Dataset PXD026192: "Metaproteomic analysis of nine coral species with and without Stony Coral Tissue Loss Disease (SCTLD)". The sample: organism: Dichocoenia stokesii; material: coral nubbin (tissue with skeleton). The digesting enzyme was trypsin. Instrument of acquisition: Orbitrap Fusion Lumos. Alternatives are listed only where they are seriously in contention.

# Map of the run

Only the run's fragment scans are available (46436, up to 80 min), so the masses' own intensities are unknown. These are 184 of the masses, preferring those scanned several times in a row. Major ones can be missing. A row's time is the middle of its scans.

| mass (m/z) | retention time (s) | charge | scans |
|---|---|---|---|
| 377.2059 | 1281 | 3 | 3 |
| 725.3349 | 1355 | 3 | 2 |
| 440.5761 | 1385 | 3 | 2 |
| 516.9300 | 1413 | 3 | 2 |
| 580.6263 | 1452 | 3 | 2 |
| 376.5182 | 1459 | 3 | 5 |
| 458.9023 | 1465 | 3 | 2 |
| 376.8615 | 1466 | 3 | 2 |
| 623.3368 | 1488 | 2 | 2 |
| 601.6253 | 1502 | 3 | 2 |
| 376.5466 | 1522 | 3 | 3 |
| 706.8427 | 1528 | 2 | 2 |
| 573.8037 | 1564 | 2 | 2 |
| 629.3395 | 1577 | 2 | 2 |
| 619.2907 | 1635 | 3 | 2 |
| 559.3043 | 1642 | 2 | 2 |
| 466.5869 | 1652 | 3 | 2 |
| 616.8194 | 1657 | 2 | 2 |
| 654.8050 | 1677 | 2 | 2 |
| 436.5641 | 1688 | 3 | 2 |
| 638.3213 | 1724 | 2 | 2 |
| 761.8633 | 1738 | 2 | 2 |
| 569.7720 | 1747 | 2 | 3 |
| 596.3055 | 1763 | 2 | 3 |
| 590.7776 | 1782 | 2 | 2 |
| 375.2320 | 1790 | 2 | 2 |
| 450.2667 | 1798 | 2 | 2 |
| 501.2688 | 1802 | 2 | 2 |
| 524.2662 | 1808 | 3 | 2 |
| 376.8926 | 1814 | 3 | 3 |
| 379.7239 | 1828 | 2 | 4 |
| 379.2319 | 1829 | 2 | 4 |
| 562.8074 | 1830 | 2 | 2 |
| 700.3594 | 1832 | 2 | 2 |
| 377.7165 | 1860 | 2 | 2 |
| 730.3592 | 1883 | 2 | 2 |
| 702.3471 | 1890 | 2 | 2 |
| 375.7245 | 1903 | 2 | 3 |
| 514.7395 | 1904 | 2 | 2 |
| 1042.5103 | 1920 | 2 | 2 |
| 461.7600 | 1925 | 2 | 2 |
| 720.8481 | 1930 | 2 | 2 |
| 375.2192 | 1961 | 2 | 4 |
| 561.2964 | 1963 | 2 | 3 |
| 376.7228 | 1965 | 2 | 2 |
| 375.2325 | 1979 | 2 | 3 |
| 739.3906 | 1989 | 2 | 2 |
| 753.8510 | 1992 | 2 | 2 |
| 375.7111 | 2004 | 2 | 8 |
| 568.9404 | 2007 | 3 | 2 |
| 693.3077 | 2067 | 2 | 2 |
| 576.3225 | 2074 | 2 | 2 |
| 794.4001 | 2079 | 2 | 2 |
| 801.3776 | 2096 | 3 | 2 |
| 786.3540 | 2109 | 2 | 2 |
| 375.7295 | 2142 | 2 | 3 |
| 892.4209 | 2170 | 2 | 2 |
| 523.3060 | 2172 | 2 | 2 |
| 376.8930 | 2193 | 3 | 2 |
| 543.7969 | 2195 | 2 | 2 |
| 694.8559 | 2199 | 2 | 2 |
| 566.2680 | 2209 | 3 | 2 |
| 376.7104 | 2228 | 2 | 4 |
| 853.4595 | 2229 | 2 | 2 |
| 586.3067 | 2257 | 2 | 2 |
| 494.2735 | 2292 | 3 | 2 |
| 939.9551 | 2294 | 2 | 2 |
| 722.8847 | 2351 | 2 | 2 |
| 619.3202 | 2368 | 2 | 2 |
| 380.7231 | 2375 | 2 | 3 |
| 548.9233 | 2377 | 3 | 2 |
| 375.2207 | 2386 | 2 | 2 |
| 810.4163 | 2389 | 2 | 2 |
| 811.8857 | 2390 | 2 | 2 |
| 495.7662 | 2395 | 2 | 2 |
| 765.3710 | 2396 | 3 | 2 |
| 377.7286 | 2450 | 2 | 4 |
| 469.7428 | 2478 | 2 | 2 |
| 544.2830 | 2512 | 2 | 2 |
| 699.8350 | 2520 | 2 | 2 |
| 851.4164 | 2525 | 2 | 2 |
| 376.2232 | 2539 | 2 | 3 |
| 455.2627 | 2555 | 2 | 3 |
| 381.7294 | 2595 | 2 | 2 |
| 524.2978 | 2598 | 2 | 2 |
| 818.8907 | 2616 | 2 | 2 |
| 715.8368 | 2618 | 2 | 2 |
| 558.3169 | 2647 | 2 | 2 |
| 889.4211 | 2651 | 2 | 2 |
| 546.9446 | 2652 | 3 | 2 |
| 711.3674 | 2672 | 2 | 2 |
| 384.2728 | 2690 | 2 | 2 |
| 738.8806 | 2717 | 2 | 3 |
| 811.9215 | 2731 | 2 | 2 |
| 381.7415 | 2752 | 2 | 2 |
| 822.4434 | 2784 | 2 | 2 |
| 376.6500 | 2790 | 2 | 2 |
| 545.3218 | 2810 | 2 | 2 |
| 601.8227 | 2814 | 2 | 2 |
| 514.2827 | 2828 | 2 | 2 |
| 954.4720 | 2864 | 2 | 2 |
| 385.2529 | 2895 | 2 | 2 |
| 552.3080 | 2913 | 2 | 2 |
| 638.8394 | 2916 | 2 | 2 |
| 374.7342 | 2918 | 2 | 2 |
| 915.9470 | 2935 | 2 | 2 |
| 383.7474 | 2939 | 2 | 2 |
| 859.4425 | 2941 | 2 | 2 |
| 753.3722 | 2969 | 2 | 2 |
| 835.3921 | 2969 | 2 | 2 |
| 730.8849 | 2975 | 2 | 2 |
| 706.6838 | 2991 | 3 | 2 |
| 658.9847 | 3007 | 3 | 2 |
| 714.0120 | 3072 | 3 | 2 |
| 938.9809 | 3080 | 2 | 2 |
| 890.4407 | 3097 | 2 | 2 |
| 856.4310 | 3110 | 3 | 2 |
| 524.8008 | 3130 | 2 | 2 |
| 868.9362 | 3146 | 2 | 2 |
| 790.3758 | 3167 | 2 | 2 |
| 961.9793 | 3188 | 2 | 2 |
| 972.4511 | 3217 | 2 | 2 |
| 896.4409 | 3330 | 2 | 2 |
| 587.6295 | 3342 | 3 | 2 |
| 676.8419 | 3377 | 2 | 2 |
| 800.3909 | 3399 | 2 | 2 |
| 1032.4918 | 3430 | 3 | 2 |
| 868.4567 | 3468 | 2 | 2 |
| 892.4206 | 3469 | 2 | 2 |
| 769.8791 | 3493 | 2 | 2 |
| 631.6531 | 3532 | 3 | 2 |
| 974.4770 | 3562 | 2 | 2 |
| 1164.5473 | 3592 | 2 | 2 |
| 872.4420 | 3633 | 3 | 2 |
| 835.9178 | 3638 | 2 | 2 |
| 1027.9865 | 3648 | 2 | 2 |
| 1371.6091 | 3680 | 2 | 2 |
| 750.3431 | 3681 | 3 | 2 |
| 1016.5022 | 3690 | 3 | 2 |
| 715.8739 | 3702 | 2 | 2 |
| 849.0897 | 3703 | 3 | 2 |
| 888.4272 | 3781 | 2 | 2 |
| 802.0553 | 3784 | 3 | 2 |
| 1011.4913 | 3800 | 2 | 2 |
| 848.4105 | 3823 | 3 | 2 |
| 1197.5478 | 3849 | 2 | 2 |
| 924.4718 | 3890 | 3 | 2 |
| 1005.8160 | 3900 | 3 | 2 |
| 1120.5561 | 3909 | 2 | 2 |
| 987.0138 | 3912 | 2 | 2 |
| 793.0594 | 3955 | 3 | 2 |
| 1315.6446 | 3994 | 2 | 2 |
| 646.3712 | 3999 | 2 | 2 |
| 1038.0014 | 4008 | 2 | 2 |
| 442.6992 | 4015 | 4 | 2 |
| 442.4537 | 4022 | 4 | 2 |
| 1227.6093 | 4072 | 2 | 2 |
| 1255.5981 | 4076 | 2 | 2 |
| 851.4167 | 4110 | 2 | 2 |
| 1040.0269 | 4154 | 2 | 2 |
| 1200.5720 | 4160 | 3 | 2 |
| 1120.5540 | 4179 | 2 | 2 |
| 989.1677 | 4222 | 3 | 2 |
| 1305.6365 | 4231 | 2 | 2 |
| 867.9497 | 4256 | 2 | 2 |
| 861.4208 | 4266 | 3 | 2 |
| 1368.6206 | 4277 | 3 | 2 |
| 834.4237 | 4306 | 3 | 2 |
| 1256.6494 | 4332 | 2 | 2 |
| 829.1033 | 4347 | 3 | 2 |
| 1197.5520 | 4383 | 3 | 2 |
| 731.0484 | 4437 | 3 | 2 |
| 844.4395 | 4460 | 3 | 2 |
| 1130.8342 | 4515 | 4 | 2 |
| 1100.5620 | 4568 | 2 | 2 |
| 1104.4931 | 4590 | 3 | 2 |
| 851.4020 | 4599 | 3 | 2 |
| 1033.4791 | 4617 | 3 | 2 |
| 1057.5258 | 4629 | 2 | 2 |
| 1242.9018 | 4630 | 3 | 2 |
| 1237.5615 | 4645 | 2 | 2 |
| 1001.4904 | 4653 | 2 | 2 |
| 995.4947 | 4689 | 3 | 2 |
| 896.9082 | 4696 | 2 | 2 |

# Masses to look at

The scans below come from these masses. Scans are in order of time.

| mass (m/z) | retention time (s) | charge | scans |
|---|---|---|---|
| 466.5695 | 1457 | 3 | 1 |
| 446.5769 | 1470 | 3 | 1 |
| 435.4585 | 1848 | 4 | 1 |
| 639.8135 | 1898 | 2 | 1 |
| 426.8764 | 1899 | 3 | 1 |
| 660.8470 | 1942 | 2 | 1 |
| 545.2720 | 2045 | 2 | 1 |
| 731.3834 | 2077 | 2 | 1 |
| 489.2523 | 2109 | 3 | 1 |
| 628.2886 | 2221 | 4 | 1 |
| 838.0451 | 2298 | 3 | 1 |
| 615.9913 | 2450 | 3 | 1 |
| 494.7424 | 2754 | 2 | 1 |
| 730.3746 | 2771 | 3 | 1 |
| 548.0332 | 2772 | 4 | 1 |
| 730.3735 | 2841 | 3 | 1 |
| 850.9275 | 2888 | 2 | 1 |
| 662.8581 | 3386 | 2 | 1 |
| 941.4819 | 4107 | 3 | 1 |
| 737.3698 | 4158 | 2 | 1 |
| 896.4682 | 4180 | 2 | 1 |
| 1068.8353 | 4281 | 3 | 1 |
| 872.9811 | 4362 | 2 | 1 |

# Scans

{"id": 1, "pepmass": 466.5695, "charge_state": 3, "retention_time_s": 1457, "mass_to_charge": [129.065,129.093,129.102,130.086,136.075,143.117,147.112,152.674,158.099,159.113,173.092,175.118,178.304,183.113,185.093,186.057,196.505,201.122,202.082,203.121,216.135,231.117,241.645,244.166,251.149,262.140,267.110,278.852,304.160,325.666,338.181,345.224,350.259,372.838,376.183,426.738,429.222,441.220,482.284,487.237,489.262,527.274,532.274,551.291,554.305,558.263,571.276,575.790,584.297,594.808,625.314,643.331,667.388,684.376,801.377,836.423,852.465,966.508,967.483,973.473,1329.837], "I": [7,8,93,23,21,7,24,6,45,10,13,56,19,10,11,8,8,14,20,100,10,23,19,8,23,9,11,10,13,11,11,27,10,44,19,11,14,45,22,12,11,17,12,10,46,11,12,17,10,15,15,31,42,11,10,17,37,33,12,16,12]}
Possible peptides:
- MVNSNGQILHER: very strong
Assigned peaks:
y1: 175.118
a2: 203.121
b2: 231.117
y2: 304.160
y7++: 426.738
y3: 441.220
y9++: 527.274
y4: 554.305
y10-NH3++: 575.790
y10++: 584.297
y11-NH3++: 625.314
y5: 667.388
y7: 852.465
y8: 966.508

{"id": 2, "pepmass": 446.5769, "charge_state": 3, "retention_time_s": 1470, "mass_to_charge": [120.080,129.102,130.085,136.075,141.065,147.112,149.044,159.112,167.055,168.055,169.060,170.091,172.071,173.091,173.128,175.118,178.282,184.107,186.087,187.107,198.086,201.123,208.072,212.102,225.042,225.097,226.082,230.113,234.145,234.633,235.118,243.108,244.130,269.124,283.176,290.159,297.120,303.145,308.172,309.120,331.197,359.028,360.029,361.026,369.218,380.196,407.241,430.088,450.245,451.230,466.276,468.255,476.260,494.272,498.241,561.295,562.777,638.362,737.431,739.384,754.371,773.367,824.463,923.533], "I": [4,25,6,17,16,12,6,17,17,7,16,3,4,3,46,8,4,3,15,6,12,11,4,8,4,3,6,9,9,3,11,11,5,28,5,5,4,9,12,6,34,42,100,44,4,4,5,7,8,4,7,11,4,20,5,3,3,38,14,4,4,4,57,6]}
Possible peptides:
- ANGATVSVGIHPSK: very strong
Assigned peaks:
y1-H2O: 129.102
y1-NH3: 130.085
y1: 147.112
b2-NH3: 169.060
b2: 186.087
int. GAT-H2O: 212.102
b3-H2O: 225.097
b3-NH3: 226.082
int. GAT: 230.113
y2: 234.145
y4++: 234.633
b3: 243.108
int. SVG: 244.130
b4-NH3: 297.120
int. GIH: 308.172
y3: 331.197
y7++: 369.218
int. VGIH: 407.241
y4-H2O: 450.245
y4-NH3: 451.230
y4: 468.255
y6: 638.362
y7: 737.431
y8: 824.463
y9: 923.533

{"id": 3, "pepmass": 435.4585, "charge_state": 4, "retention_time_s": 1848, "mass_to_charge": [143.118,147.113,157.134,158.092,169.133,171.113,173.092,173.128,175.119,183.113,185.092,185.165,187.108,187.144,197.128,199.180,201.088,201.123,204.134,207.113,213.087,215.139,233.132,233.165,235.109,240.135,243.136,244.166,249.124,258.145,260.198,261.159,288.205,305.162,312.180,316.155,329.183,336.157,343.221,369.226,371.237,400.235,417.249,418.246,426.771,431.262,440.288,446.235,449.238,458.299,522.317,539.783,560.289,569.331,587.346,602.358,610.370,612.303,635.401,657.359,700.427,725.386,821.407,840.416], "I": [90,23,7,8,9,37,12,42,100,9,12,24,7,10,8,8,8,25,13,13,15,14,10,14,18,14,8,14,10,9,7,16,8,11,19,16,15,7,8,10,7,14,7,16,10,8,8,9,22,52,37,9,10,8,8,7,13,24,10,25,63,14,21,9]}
Possible peptides:
- AVSLDPDNSDIYHHR: very strong
Assigned peaks:
a2: 143.118
y1-NH3: 158.092
b2: 171.113
y1: 175.119
b3-H2O: 240.135
b3: 258.145
y2: 312.180
y3: 449.238
y4: 612.303
y5: 725.386
y6: 840.416

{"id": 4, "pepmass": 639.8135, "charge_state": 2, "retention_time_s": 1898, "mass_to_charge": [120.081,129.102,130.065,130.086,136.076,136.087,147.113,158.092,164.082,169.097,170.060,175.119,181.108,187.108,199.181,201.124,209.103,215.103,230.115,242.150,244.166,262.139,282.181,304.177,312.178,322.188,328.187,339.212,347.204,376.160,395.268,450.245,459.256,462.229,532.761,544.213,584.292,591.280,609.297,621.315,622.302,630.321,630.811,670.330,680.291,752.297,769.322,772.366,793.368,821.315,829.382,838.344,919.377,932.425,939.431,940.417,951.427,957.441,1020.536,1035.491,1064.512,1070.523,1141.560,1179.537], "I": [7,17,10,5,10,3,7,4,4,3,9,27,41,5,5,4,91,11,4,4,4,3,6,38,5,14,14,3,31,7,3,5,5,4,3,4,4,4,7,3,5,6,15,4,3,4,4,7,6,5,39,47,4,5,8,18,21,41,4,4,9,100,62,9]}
Possible peptides:
- HALQGYFDTAR: very strong
Assigned peaks:
immonium F: 120.081
immonium Y: 136.076
y1-NH3: 158.092
y1: 175.119
a2: 181.108
b2: 209.103
int. LQ: 242.150
b3-H2O: 304.177
b3: 322.188
y3: 347.204
b4: 450.245
y4: 462.229
y5-H2O: 591.280
y5: 609.297
prec-H2O++: 630.811
b6: 670.330
y6: 772.366
y7: 829.382
b8: 932.425
y8-H2O: 939.431
y8-NH3: 940.417
y8: 957.441
y9: 1070.523
y10: 1141.560

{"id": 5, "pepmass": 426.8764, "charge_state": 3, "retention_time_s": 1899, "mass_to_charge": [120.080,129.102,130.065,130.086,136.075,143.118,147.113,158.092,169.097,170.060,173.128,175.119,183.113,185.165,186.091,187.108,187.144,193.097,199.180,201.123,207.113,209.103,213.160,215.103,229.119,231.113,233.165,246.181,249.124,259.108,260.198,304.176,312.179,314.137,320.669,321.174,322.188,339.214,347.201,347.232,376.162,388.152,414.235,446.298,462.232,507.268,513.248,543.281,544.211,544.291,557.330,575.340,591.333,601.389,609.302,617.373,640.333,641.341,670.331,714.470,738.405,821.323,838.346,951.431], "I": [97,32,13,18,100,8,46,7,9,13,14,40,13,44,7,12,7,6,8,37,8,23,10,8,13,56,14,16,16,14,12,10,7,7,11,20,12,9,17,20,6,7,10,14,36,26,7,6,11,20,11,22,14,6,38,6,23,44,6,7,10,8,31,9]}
Same neutral mass as scan 4, in a different charge state and at about the same time. Recurring here: that scan's b2, b3, b6, y1, y3, y4 and y5.
Possible peptides:
- HALQGYFDTAR: strong
Assigned peaks:
immonium F: 120.080
immonium Y: 136.075
y1-NH3: 158.092
y1: 175.119
b2: 209.103
b3-H2O: 304.176
b3: 322.188
y3: 347.201
y4: 462.232
b5: 507.268
y5: 609.302
b6: 670.331

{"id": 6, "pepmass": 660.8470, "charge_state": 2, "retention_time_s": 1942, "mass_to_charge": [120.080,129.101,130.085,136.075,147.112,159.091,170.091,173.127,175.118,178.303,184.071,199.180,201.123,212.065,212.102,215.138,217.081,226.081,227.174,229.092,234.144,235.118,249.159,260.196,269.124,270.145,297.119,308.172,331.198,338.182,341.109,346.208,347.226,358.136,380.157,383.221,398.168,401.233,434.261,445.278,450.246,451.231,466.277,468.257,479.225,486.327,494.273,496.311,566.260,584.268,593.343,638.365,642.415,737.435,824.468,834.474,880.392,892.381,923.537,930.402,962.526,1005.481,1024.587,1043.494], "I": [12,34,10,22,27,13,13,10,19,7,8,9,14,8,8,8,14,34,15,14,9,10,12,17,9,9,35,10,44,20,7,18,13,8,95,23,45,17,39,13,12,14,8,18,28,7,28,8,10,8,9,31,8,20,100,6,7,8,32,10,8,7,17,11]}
Relative to scan 2, this peptide measures about 17.03 Da lighter. The peaks in common include scan 2's y1, y2, y3, y4, y6, y7, y8 and y9. Moved by the same mass: that scan's b3 to 226.081.
Possible peptides:
- AN(-nh3)GATVSVGIHPSK: moderate
Assigned peaks:
y1-H2O: 129.101
y1-NH3: 130.085
y1: 147.112
int. TV-CO: 173.127
int. TV: 201.123
b3: 226.081
y2: 234.144
int. HP: 235.118
a4: 269.124
b4: 297.119
int. GIH: 308.172
y3: 331.198
b5-H2O: 380.157
b5: 398.168
y4-H2O: 450.246
y4-NH3: 451.231
y4: 468.257
b6-H2O: 479.225
b7-H2O: 566.260
b7: 584.268
y6: 638.365
y7: 737.435
y8: 824.468
y9: 923.537
y10: 1024.587

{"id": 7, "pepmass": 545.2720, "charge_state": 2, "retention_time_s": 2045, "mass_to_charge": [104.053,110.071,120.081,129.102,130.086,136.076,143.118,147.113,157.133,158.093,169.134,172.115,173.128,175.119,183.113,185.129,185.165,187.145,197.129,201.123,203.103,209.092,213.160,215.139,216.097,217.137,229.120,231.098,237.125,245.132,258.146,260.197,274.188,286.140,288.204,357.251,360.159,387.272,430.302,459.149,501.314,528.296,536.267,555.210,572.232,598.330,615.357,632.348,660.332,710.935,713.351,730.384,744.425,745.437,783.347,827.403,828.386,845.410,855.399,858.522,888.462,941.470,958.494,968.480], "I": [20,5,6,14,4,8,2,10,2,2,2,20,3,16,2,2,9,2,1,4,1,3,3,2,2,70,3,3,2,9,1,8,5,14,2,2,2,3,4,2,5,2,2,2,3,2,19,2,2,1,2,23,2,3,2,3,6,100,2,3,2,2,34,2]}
Possible peptides:
- MLDDNNLVR: very strong
Assigned peaks:
immonium M: 104.053
y1-NH3: 158.093
y1: 175.119
int. LV-CO: 185.165
int. LD-CO: 201.123
int. LV: 213.160
a2: 217.137
int. LD: 229.120
b2: 245.132
y2: 274.188
b3: 360.159
y3: 387.272
int. DDNN: 459.149
y4: 501.314
prec-H2O++: 536.267
y5-NH3: 598.330
y5: 615.357
y6-NH3: 713.351
y6: 730.384
y7-H2O: 827.403
y7-NH3: 828.386
y7: 845.410
y8-NH3: 941.470
y8: 958.494

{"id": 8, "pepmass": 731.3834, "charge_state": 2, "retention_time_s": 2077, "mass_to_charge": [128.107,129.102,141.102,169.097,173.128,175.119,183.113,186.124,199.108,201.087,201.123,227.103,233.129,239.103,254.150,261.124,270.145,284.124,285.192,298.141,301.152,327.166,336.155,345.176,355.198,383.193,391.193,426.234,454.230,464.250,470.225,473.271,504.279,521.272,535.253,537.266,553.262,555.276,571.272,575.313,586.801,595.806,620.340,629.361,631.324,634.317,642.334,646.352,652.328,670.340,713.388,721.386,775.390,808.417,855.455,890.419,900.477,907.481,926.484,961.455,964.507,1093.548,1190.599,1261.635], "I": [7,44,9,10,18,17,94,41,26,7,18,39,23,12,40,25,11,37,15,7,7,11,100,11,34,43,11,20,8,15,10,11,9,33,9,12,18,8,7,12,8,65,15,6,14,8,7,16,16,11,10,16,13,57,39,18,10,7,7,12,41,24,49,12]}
Possible peptides:
- VTAPEGVSTVGKPYG: very strong
Assigned peaks:
int. AP-CO: 141.102
int. AP: 169.097
a2: 173.128
b2-H2O: 183.113
int. GK: 186.124
int. PE-CO: 199.108
b2: 201.123
int. PE: 227.103
int. PY-CO: 233.129
y2: 239.103
b3-H2O: 254.150
int. PY: 261.124
int. TAP: 270.145
int. PEG: 284.124
int. VGK: 285.192
int. APE: 298.141
y3: 336.155
int. GVST: 345.176
int. PEGV: 383.193
y4: 464.250
int. PEGVS: 470.225
y5: 521.272
b6-H2O: 537.266
b6: 555.276
int. PEGVST: 571.272
y12-H2O++: 586.801
y12++: 595.806
y6: 620.340
y13++: 631.324
y7: 721.386
y8: 808.417
y9: 907.481
y10: 964.507
y11: 1093.548
y12: 1190.599
y13: 1261.635

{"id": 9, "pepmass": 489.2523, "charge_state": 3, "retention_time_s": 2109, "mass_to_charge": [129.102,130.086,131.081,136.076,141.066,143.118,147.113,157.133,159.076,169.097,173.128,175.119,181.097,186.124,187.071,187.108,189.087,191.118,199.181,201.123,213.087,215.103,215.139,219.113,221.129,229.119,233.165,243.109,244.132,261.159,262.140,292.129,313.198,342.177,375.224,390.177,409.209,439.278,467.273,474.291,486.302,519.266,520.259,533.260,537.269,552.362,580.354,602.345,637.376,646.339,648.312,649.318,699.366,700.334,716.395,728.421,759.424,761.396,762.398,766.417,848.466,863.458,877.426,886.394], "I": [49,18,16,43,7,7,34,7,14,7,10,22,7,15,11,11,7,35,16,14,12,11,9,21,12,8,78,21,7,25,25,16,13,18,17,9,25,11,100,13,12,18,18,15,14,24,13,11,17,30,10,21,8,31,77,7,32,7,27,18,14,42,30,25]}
Possible peptides:
- RVGPGLGEYQFDK: very strong
Assigned peaks:
y1-H2O: 129.102
y1-NH3: 130.086
immonium Y: 136.076
y1: 147.113
y2-H2O: 244.132
y2: 262.140
b3: 313.198
y3: 409.209
a5: 439.278
b5: 467.273
y4: 537.269
a6: 552.362
b6: 580.354
b7: 637.376
y5: 700.334
b8: 766.417
y7: 886.394

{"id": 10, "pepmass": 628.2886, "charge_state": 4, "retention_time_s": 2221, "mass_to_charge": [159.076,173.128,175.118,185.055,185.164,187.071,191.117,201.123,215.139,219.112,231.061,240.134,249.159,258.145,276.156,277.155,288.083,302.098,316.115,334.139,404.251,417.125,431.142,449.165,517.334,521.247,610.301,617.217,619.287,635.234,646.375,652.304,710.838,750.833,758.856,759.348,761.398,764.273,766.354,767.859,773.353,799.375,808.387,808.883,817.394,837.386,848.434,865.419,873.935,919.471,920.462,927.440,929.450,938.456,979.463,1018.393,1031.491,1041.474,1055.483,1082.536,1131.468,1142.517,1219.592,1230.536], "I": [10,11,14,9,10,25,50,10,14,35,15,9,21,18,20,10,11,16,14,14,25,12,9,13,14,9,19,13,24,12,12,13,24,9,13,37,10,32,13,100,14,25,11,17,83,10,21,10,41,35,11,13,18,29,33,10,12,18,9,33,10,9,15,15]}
Possible peptides:
- FADDGEELVNSNHYASDEIKEK: very strong
Assigned peaks:
int. AS: 159.076
int. AD: 187.071
a2: 191.117
b2: 219.112
int. DD: 231.061
y2-H2O: 258.145
y2: 276.156
int. DDG: 288.083
int. ADD: 302.098
int. GEE: 316.115
b3: 334.139
y3: 404.251
int. DDGE: 417.125
int. DGEE: 431.142
b4: 449.165
y4: 517.334
y10++: 610.301
b6-H2O: 617.217
b6: 635.234
y5: 646.375
y12++: 710.838
y13-H2O++: 758.856
y13-NH3++: 759.348
y6: 761.398
b7: 764.273
y13++: 767.859
y14-H2O++: 808.387
y14-NH3++: 808.883
y14++: 817.394
prec+++: 837.386
y7: 848.434
y15-NH3++: 865.419
y15++: 873.935
y8: 919.471
y16-H2O++: 929.450
y16++: 938.456
y18++: 1031.491
y9: 1082.536
y10: 1219.592

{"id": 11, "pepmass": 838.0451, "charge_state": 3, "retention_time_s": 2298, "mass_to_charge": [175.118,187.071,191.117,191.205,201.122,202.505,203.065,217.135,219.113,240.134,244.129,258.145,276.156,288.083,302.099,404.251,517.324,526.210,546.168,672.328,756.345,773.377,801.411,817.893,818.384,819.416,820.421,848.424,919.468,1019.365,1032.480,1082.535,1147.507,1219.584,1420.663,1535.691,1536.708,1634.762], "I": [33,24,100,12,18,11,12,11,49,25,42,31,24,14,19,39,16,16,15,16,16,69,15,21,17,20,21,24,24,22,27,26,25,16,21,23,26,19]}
Possible peptides:
- FADDGEELVN(deam)SNHYASDEIKEK picked at isotope +1: strong
- FADDGEELVNSN(deam)HYASDEIKEK picked at isotope +1: very weak
Assigned peaks (first sequence):
int. AD: 187.071
a2: 191.117
int. N(deam)S: 203.065
b2: 219.113
y2-H2O: 258.145
y2: 276.156
int. DDG: 288.083
int. ADD: 302.099
y3: 404.251
y4: 517.324
y14++: 817.893
y7: 848.424
y8: 919.468
y9: 1082.535
y10: 1219.584
y12: 1420.663
y13: 1535.691
y14: 1634.762

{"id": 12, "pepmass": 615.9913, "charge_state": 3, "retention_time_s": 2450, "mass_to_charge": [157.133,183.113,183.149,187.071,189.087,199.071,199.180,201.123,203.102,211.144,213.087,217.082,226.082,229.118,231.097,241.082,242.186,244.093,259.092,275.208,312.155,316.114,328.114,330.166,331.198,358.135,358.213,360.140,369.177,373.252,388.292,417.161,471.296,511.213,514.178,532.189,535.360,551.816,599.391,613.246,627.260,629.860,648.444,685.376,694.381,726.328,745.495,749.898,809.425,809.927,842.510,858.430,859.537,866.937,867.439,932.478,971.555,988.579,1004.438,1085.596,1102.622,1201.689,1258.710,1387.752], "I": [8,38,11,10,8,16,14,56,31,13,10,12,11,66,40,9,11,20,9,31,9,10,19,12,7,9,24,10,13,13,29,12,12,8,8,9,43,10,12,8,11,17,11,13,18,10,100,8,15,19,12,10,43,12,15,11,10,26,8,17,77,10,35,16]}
Possible peptides:
- C(cam)IAWGGVILPVGFASGEI: weak
Assigned peaks:
b6-H2O: 627.260
b7-H2O: 726.328
y9-H2O: 858.430
y11: 1102.622
y12: 1201.689
y13: 1258.710

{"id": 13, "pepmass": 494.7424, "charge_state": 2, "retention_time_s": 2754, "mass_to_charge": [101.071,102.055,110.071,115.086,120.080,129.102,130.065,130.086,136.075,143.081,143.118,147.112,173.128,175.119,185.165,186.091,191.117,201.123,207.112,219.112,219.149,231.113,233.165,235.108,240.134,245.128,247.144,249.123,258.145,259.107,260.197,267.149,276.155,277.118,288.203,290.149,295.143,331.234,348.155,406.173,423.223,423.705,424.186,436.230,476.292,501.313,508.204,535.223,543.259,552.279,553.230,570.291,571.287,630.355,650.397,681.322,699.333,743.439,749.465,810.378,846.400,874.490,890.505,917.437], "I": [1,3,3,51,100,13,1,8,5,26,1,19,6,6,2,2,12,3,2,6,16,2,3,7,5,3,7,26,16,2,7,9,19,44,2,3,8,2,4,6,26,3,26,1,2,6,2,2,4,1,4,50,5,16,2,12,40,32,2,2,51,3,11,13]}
Possible peptides:
- AAFEFFEK: very strong
Assigned peaks:
immonium E: 102.055
a2: 115.086
immonium F: 120.080
y1-H2O: 129.102
y1-NH3: 130.086
b2: 143.081
y1: 147.112
int. AF-CO: 191.117
int. AF: 219.112
int. FE-CO: 249.123
y2-H2O: 258.145
int. FE-H2O: 259.107
int. FF-CO: 267.149
y2: 276.155
int. FE: 277.118
b3: 290.149
int. FF: 295.143
int. AFE: 348.155
int. FEF-H2O: 406.173
y3: 423.223
y6++: 423.705
int. FEF: 424.186
y4-H2O: 552.279
int. EFFE: 553.230
y4: 570.291
y5-H2O: 681.322
y5: 699.333
y6: 846.400
y7: 917.437
Likely interfering peptide: VFLENVIR/2 at m/z 495.29, with y1 175.119, b2 247.144, y2 288.203, y4 501.313, y5 630.355, y6 743.439, y7 890.505

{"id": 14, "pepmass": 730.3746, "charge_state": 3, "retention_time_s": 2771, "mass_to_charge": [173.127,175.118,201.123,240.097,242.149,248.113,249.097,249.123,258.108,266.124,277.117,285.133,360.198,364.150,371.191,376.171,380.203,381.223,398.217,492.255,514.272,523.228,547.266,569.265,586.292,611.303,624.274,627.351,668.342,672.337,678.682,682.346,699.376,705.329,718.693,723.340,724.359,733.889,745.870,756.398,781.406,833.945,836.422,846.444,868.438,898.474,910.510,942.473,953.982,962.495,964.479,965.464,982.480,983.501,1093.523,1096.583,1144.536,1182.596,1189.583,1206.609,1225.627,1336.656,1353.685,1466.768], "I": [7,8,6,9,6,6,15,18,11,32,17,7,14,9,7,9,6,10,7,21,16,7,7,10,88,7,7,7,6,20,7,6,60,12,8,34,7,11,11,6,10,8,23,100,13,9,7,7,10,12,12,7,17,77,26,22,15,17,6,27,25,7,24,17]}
Possible peptides:
- HQQETVIQELHFLPEQGR: very strong
Assigned peaks:
int. TV-CO: 173.127
y1: 175.118
int. TV: 201.123
int. QE-H2O: 240.097
int. IQ: 242.149
b2-H2O: 248.113
b2-NH3: 249.097
int. QE: 258.108
b2: 266.124
y5-NH3++: 285.133
y3: 360.198
int. IQE: 371.191
b3-H2O: 376.171
int. LHF: 398.217
y8++: 492.255
b4: 523.228
b9++: 547.266
y5-NH3: 569.265
y5: 586.292
b5: 624.274
y11-H2O++: 668.342
b11++: 672.337
y6-NH3: 682.346
y6: 699.376
b6-H2O: 705.329
b6: 723.340
y12++: 733.889
b12++: 745.870
y14++: 833.945
b7: 836.422
y7: 846.444
y15++: 898.474
y16-NH3++: 953.982
y16++: 962.495
b8: 964.479
y8: 983.501
b9: 1093.523
y9: 1096.583
b10-NH3: 1189.583
b10: 1206.609
y10: 1225.627
y11-NH3: 1336.656
y11: 1353.685
y12: 1466.768

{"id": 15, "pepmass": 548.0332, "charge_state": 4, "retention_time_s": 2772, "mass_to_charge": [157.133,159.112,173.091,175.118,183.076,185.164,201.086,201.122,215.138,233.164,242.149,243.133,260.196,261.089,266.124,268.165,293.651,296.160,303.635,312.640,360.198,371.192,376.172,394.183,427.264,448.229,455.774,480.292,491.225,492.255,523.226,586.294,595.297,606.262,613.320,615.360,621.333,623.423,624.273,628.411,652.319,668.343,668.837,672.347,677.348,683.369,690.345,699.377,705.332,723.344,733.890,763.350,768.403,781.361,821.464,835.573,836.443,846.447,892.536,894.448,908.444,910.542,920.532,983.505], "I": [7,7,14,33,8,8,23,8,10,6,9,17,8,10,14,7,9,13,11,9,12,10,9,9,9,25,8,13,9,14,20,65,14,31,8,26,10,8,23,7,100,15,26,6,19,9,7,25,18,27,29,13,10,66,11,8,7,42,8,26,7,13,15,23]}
Same neutral mass as scan 14, at another charge and at about the same time. Recurring here: scan 14's y1, y3, y5, y6, y7, y8, y8++ and y12++.
Possible peptides:
- HQQETVIQELHFLPEQGR: very strong
Assigned peaks:
y1: 175.118
int. TV: 201.122
int. EL-CO: 215.138
int. IQ: 242.149
int. EL: 243.133
b2: 266.124
y5++: 293.651
b5-H2O++: 303.635
b5++: 312.640
y3: 360.198
int. IQE: 371.192
b3-H2O: 376.172
b3: 394.183
y8++: 492.255
b4: 523.226
y5: 586.294
b10-NH3++: 595.297
b5-H2O: 606.262
y10++: 613.320
b5: 624.273
y11-H2O++: 668.343
y11-NH3++: 668.837
y11++: 677.348
y6: 699.377
b6-H2O: 705.332
b6: 723.344
y12++: 733.890
y7: 846.447
y8: 983.505

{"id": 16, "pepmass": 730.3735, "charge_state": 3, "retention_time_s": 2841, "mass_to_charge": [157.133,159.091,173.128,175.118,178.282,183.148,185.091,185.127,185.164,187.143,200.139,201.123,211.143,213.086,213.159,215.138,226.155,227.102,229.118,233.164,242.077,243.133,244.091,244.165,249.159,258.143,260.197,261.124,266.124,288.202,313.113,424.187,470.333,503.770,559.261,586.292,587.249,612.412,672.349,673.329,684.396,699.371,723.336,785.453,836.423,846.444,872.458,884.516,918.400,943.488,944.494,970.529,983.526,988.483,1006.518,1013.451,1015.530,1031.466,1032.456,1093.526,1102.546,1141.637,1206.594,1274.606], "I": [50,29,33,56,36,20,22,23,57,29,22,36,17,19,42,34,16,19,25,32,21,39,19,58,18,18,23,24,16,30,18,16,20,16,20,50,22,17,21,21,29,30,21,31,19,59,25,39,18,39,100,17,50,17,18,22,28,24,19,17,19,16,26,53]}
The same precursor as scan 14. Recurring here: scan 14's b6, b7, b9, b10, y1, y5, y6 and y7.
Possible peptides:
- HQQETVIQELHFLPEQGR: very strong
Assigned peaks:
y1: 175.118
b2: 266.124
y5: 586.292
y6: 699.371
b6: 723.336
b7: 836.423
y7: 846.444
b9: 1093.526
b10: 1206.594

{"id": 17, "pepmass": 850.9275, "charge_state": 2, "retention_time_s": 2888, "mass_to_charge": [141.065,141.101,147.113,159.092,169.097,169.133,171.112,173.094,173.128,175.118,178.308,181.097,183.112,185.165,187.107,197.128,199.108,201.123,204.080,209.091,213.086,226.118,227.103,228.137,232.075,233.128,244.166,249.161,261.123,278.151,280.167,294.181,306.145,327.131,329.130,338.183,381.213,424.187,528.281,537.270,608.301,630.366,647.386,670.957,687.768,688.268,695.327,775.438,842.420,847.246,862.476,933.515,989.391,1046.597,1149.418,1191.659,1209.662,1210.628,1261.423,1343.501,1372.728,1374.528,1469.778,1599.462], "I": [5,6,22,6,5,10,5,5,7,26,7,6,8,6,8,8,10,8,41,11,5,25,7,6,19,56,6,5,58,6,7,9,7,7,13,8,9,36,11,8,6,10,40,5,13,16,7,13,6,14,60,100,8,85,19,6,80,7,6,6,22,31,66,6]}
Possible peptides:
- C(cam)APYYLASQPVLYR: very strong
Assigned peaks:
int. AP-CO: 141.101
int. AP: 169.097
int. PV-CO: 169.133
y1: 175.118
int. PV: 197.128
a2: 204.080
int. QP: 226.118
b2: 232.075
int. PY-CO: 233.128
int. PY: 261.123
int. YY: 327.131
b3: 329.130
y2: 338.183
int. PYY: 424.187
int. PYYL: 537.270
y5-NH3: 630.366
y5: 647.386
y6: 775.438
prec-NH3++: 842.420
y7: 862.476
y8: 933.515
y9: 1046.597
y10-H2O: 1191.659
y10: 1209.662
y11: 1372.728
y12: 1469.778

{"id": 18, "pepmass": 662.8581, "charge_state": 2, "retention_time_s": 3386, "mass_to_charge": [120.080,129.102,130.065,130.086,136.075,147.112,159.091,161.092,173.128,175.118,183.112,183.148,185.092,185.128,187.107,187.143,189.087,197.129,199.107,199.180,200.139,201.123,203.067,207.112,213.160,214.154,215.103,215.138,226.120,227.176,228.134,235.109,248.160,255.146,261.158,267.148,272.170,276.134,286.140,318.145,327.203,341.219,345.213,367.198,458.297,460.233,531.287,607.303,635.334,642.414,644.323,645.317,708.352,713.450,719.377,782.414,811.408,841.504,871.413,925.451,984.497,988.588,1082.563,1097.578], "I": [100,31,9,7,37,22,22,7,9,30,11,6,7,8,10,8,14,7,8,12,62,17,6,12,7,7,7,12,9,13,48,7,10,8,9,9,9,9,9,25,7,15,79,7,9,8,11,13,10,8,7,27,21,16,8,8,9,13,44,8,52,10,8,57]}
Possible peptides:
- NIILYTFGMPR: very strong
Assigned peaks:
immonium F: 120.080
immonium Y: 136.075
y1: 175.118
int. II-CO: 199.180
a2: 200.139
int. II: 227.176
b2: 228.134
y2-NH3: 255.146
y2: 272.170
b3: 341.219
y4: 460.233
y5: 607.303
y6: 708.352
y7: 871.413
y8: 984.497
y9: 1097.578
Likely interfering peptide: TSFFQALAIPTK/2 at m/z 662.37, with y1 147.112, b2 189.087, y2 248.160, y3 345.213, y4 458.297, y6 642.414, y7 713.450, y9 988.588

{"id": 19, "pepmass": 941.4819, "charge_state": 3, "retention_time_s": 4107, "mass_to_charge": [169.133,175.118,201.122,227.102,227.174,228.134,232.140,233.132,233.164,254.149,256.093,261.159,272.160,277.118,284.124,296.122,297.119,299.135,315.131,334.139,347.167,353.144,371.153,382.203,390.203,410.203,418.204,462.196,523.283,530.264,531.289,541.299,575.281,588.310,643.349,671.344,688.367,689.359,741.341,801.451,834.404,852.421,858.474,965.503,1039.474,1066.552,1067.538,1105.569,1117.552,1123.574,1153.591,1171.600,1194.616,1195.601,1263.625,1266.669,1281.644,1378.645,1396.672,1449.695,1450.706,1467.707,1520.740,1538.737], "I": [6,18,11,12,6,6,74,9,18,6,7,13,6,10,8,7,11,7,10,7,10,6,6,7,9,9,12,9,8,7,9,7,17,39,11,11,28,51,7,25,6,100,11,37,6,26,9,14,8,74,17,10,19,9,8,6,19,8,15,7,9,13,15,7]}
Possible peptides:
- GGPLGGHAIKILGWGTEAGTPYWLVANS: very weak
- TSAVSAFC(cam)QTLRRYTSLNHLAQAAR: very weak
Different peptides fit this precursor.
Assigned peaks (first sequence):
int. LGG: 228.134
b5: 382.203
y4: 390.203
y6-H2O: 671.344
y6: 689.359
y7-H2O: 834.404
y7: 852.421
b18++: 858.474
b22++: 1067.538
b25++: 1266.669

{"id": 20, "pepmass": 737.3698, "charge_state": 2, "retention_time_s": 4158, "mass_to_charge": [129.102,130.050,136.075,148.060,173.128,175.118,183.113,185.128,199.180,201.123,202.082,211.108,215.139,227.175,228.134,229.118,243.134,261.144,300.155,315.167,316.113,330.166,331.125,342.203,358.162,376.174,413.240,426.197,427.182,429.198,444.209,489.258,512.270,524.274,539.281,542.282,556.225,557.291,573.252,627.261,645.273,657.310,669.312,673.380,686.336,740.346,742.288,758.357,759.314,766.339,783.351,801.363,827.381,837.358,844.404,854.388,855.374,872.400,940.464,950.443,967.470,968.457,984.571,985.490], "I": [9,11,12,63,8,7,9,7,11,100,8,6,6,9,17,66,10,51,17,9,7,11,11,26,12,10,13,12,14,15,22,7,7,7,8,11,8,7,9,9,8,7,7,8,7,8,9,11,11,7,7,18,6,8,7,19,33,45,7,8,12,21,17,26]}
Possible peptides:
- LNSELEDALIDLE: very strong
Assigned peaks:
y1-H2O: 130.050
y1: 148.060
int. AL: 185.128
int. LI-CO: 199.180
int. ID-CO: 201.123
int. NS: 202.082
b2-NH3: 211.108
int. LI: 227.175
b2: 228.134
int. ID: 229.118
y2-H2O: 243.134
y2: 261.144
int. DAL: 300.155
b3: 315.167
int. EDA: 316.113
int. SEL: 330.166
int. NSE: 331.125
int. LID: 342.203
y3-H2O: 358.162
y3: 376.174
int. DALI: 413.240
b4-H2O: 426.197
b4-NH3: 427.182
int. LEDA: 429.198
b4: 444.209
y4: 489.258
b5-H2O: 539.281
b5: 557.291
b6-NH3: 669.312
y6: 673.380
b6: 686.336
b7-H2O: 783.351
b7: 801.363
a8: 844.404
b8-H2O: 854.388
b8-NH3: 855.374
b8: 872.400
b9-H2O: 967.470
b9-NH3: 968.457
b9: 985.490

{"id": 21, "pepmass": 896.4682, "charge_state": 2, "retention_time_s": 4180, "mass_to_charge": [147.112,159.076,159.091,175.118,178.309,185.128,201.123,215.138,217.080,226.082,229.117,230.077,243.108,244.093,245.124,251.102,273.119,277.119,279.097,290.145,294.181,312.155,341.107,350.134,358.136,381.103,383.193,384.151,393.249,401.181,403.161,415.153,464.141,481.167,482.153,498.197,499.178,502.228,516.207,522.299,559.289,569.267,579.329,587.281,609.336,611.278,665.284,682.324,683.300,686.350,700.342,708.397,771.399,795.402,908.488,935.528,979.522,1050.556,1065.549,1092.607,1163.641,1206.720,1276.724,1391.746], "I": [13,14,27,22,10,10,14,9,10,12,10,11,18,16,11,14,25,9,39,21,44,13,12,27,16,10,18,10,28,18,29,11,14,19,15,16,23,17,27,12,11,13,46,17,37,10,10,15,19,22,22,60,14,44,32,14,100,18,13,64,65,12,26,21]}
Possible peptides:
- SGNQELAIALSEWVFK: strong
Assigned peaks:
y1: 147.112
immonium W: 159.091
int. LA: 185.128
int. LS: 201.123
int. SE: 217.080
int. NQ: 243.108
y2: 294.181
y3: 393.249
int. SEW: 403.161
b5-H2O: 498.197
b5-NH3: 499.178
int. SEWV: 502.228
b5: 516.207
y4: 579.329
b6-H2O: 611.278
b7-NH3: 683.300
y6: 795.402
y7: 908.488
y8: 979.522
y9: 1092.607
y10: 1163.641
y11: 1276.724

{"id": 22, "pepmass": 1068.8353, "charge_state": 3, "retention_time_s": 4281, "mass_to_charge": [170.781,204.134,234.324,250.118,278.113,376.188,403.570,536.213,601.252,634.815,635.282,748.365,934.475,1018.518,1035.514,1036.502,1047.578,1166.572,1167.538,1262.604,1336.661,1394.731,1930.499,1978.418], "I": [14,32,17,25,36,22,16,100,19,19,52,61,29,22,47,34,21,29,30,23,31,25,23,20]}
Possible peptides:
- NYDGDVQSDTLAQGFGSLGLMTSVLVC(cam)GDGK: strong
Assigned peaks:
y2: 204.134
a2: 250.118
b2: 278.113
y5: 536.213
y6: 635.282
y7: 748.365
y9: 934.475
y10: 1035.514
y12-NH3: 1262.604
y13: 1336.661

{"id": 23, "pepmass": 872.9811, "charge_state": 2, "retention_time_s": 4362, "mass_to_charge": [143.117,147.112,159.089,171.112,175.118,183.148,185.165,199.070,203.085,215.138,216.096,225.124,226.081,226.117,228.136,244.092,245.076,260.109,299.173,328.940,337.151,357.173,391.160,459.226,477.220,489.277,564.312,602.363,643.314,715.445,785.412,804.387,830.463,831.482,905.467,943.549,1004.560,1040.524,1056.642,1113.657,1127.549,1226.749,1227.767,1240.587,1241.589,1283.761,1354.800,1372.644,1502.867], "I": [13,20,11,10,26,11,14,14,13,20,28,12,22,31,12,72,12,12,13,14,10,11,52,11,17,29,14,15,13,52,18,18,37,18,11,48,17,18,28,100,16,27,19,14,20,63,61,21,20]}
Possible peptides:
- NEFAGLGLLDILSNLR: very strong
Assigned peaks:
int. GL-CO: 143.117
int. GL: 171.112
y1: 175.118
a2: 216.096
b2-H2O: 226.081
int. NL: 228.136
b2: 244.092
b3: 391.160
y4: 489.277
y5: 602.363
y6: 715.445
y7: 830.463
y8: 943.549
y9: 1056.642
y10: 1113.657
y11: 1226.749
y12: 1283.761
y13: 1354.800

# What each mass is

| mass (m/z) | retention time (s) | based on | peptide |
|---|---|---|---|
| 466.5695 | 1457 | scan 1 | MVNSNGQILHER |
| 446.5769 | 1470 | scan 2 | ANGATVSVGIHPSK |
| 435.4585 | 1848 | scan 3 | AVSLDPDNSDIYHHR |
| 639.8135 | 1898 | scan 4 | HALQGYFDTAR |
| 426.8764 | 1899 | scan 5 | HALQGYFDTAR |
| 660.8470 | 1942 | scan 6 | AN(-nh3)GATVSVGIHPSK (uncertain) |
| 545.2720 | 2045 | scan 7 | MLDDNNLVR |
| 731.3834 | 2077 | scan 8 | VTAPEGVSTVGKPYG |
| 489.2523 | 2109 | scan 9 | RVGPGLGEYQFDK |
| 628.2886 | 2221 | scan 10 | FADDGEELVNSNHYASDEIKEK |
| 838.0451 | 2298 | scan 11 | FADDGEELVN(deam)SNHYASDEIKEK picked at isotope +1 |
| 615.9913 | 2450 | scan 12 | C(cam)IAWGGVILPVGFASGEI (only a guess) |
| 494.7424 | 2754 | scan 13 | AAFEFFEK |
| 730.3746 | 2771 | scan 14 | HQQETVIQELHFLPEQGR |
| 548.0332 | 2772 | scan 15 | HQQETVIQELHFLPEQGR |
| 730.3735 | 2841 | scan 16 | HQQETVIQELHFLPEQGR |
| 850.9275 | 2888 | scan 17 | C(cam)APYYLASQPVLYR |
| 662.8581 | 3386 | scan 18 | NIILYTFGMPR |
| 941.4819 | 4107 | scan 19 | GGPLGGHAIKILGWGTEAGTPYWLVANS (only a guess) |
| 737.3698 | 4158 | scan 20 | LNSELEDALIDLE |
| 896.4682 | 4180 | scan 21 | SGNQELAIALSEWVFK |
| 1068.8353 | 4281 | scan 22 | NYDGDVQSDTLAQGFGSLGLMTSVLVC(cam)GDGK |
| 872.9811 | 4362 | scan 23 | NEFAGLGLLDILSNLR |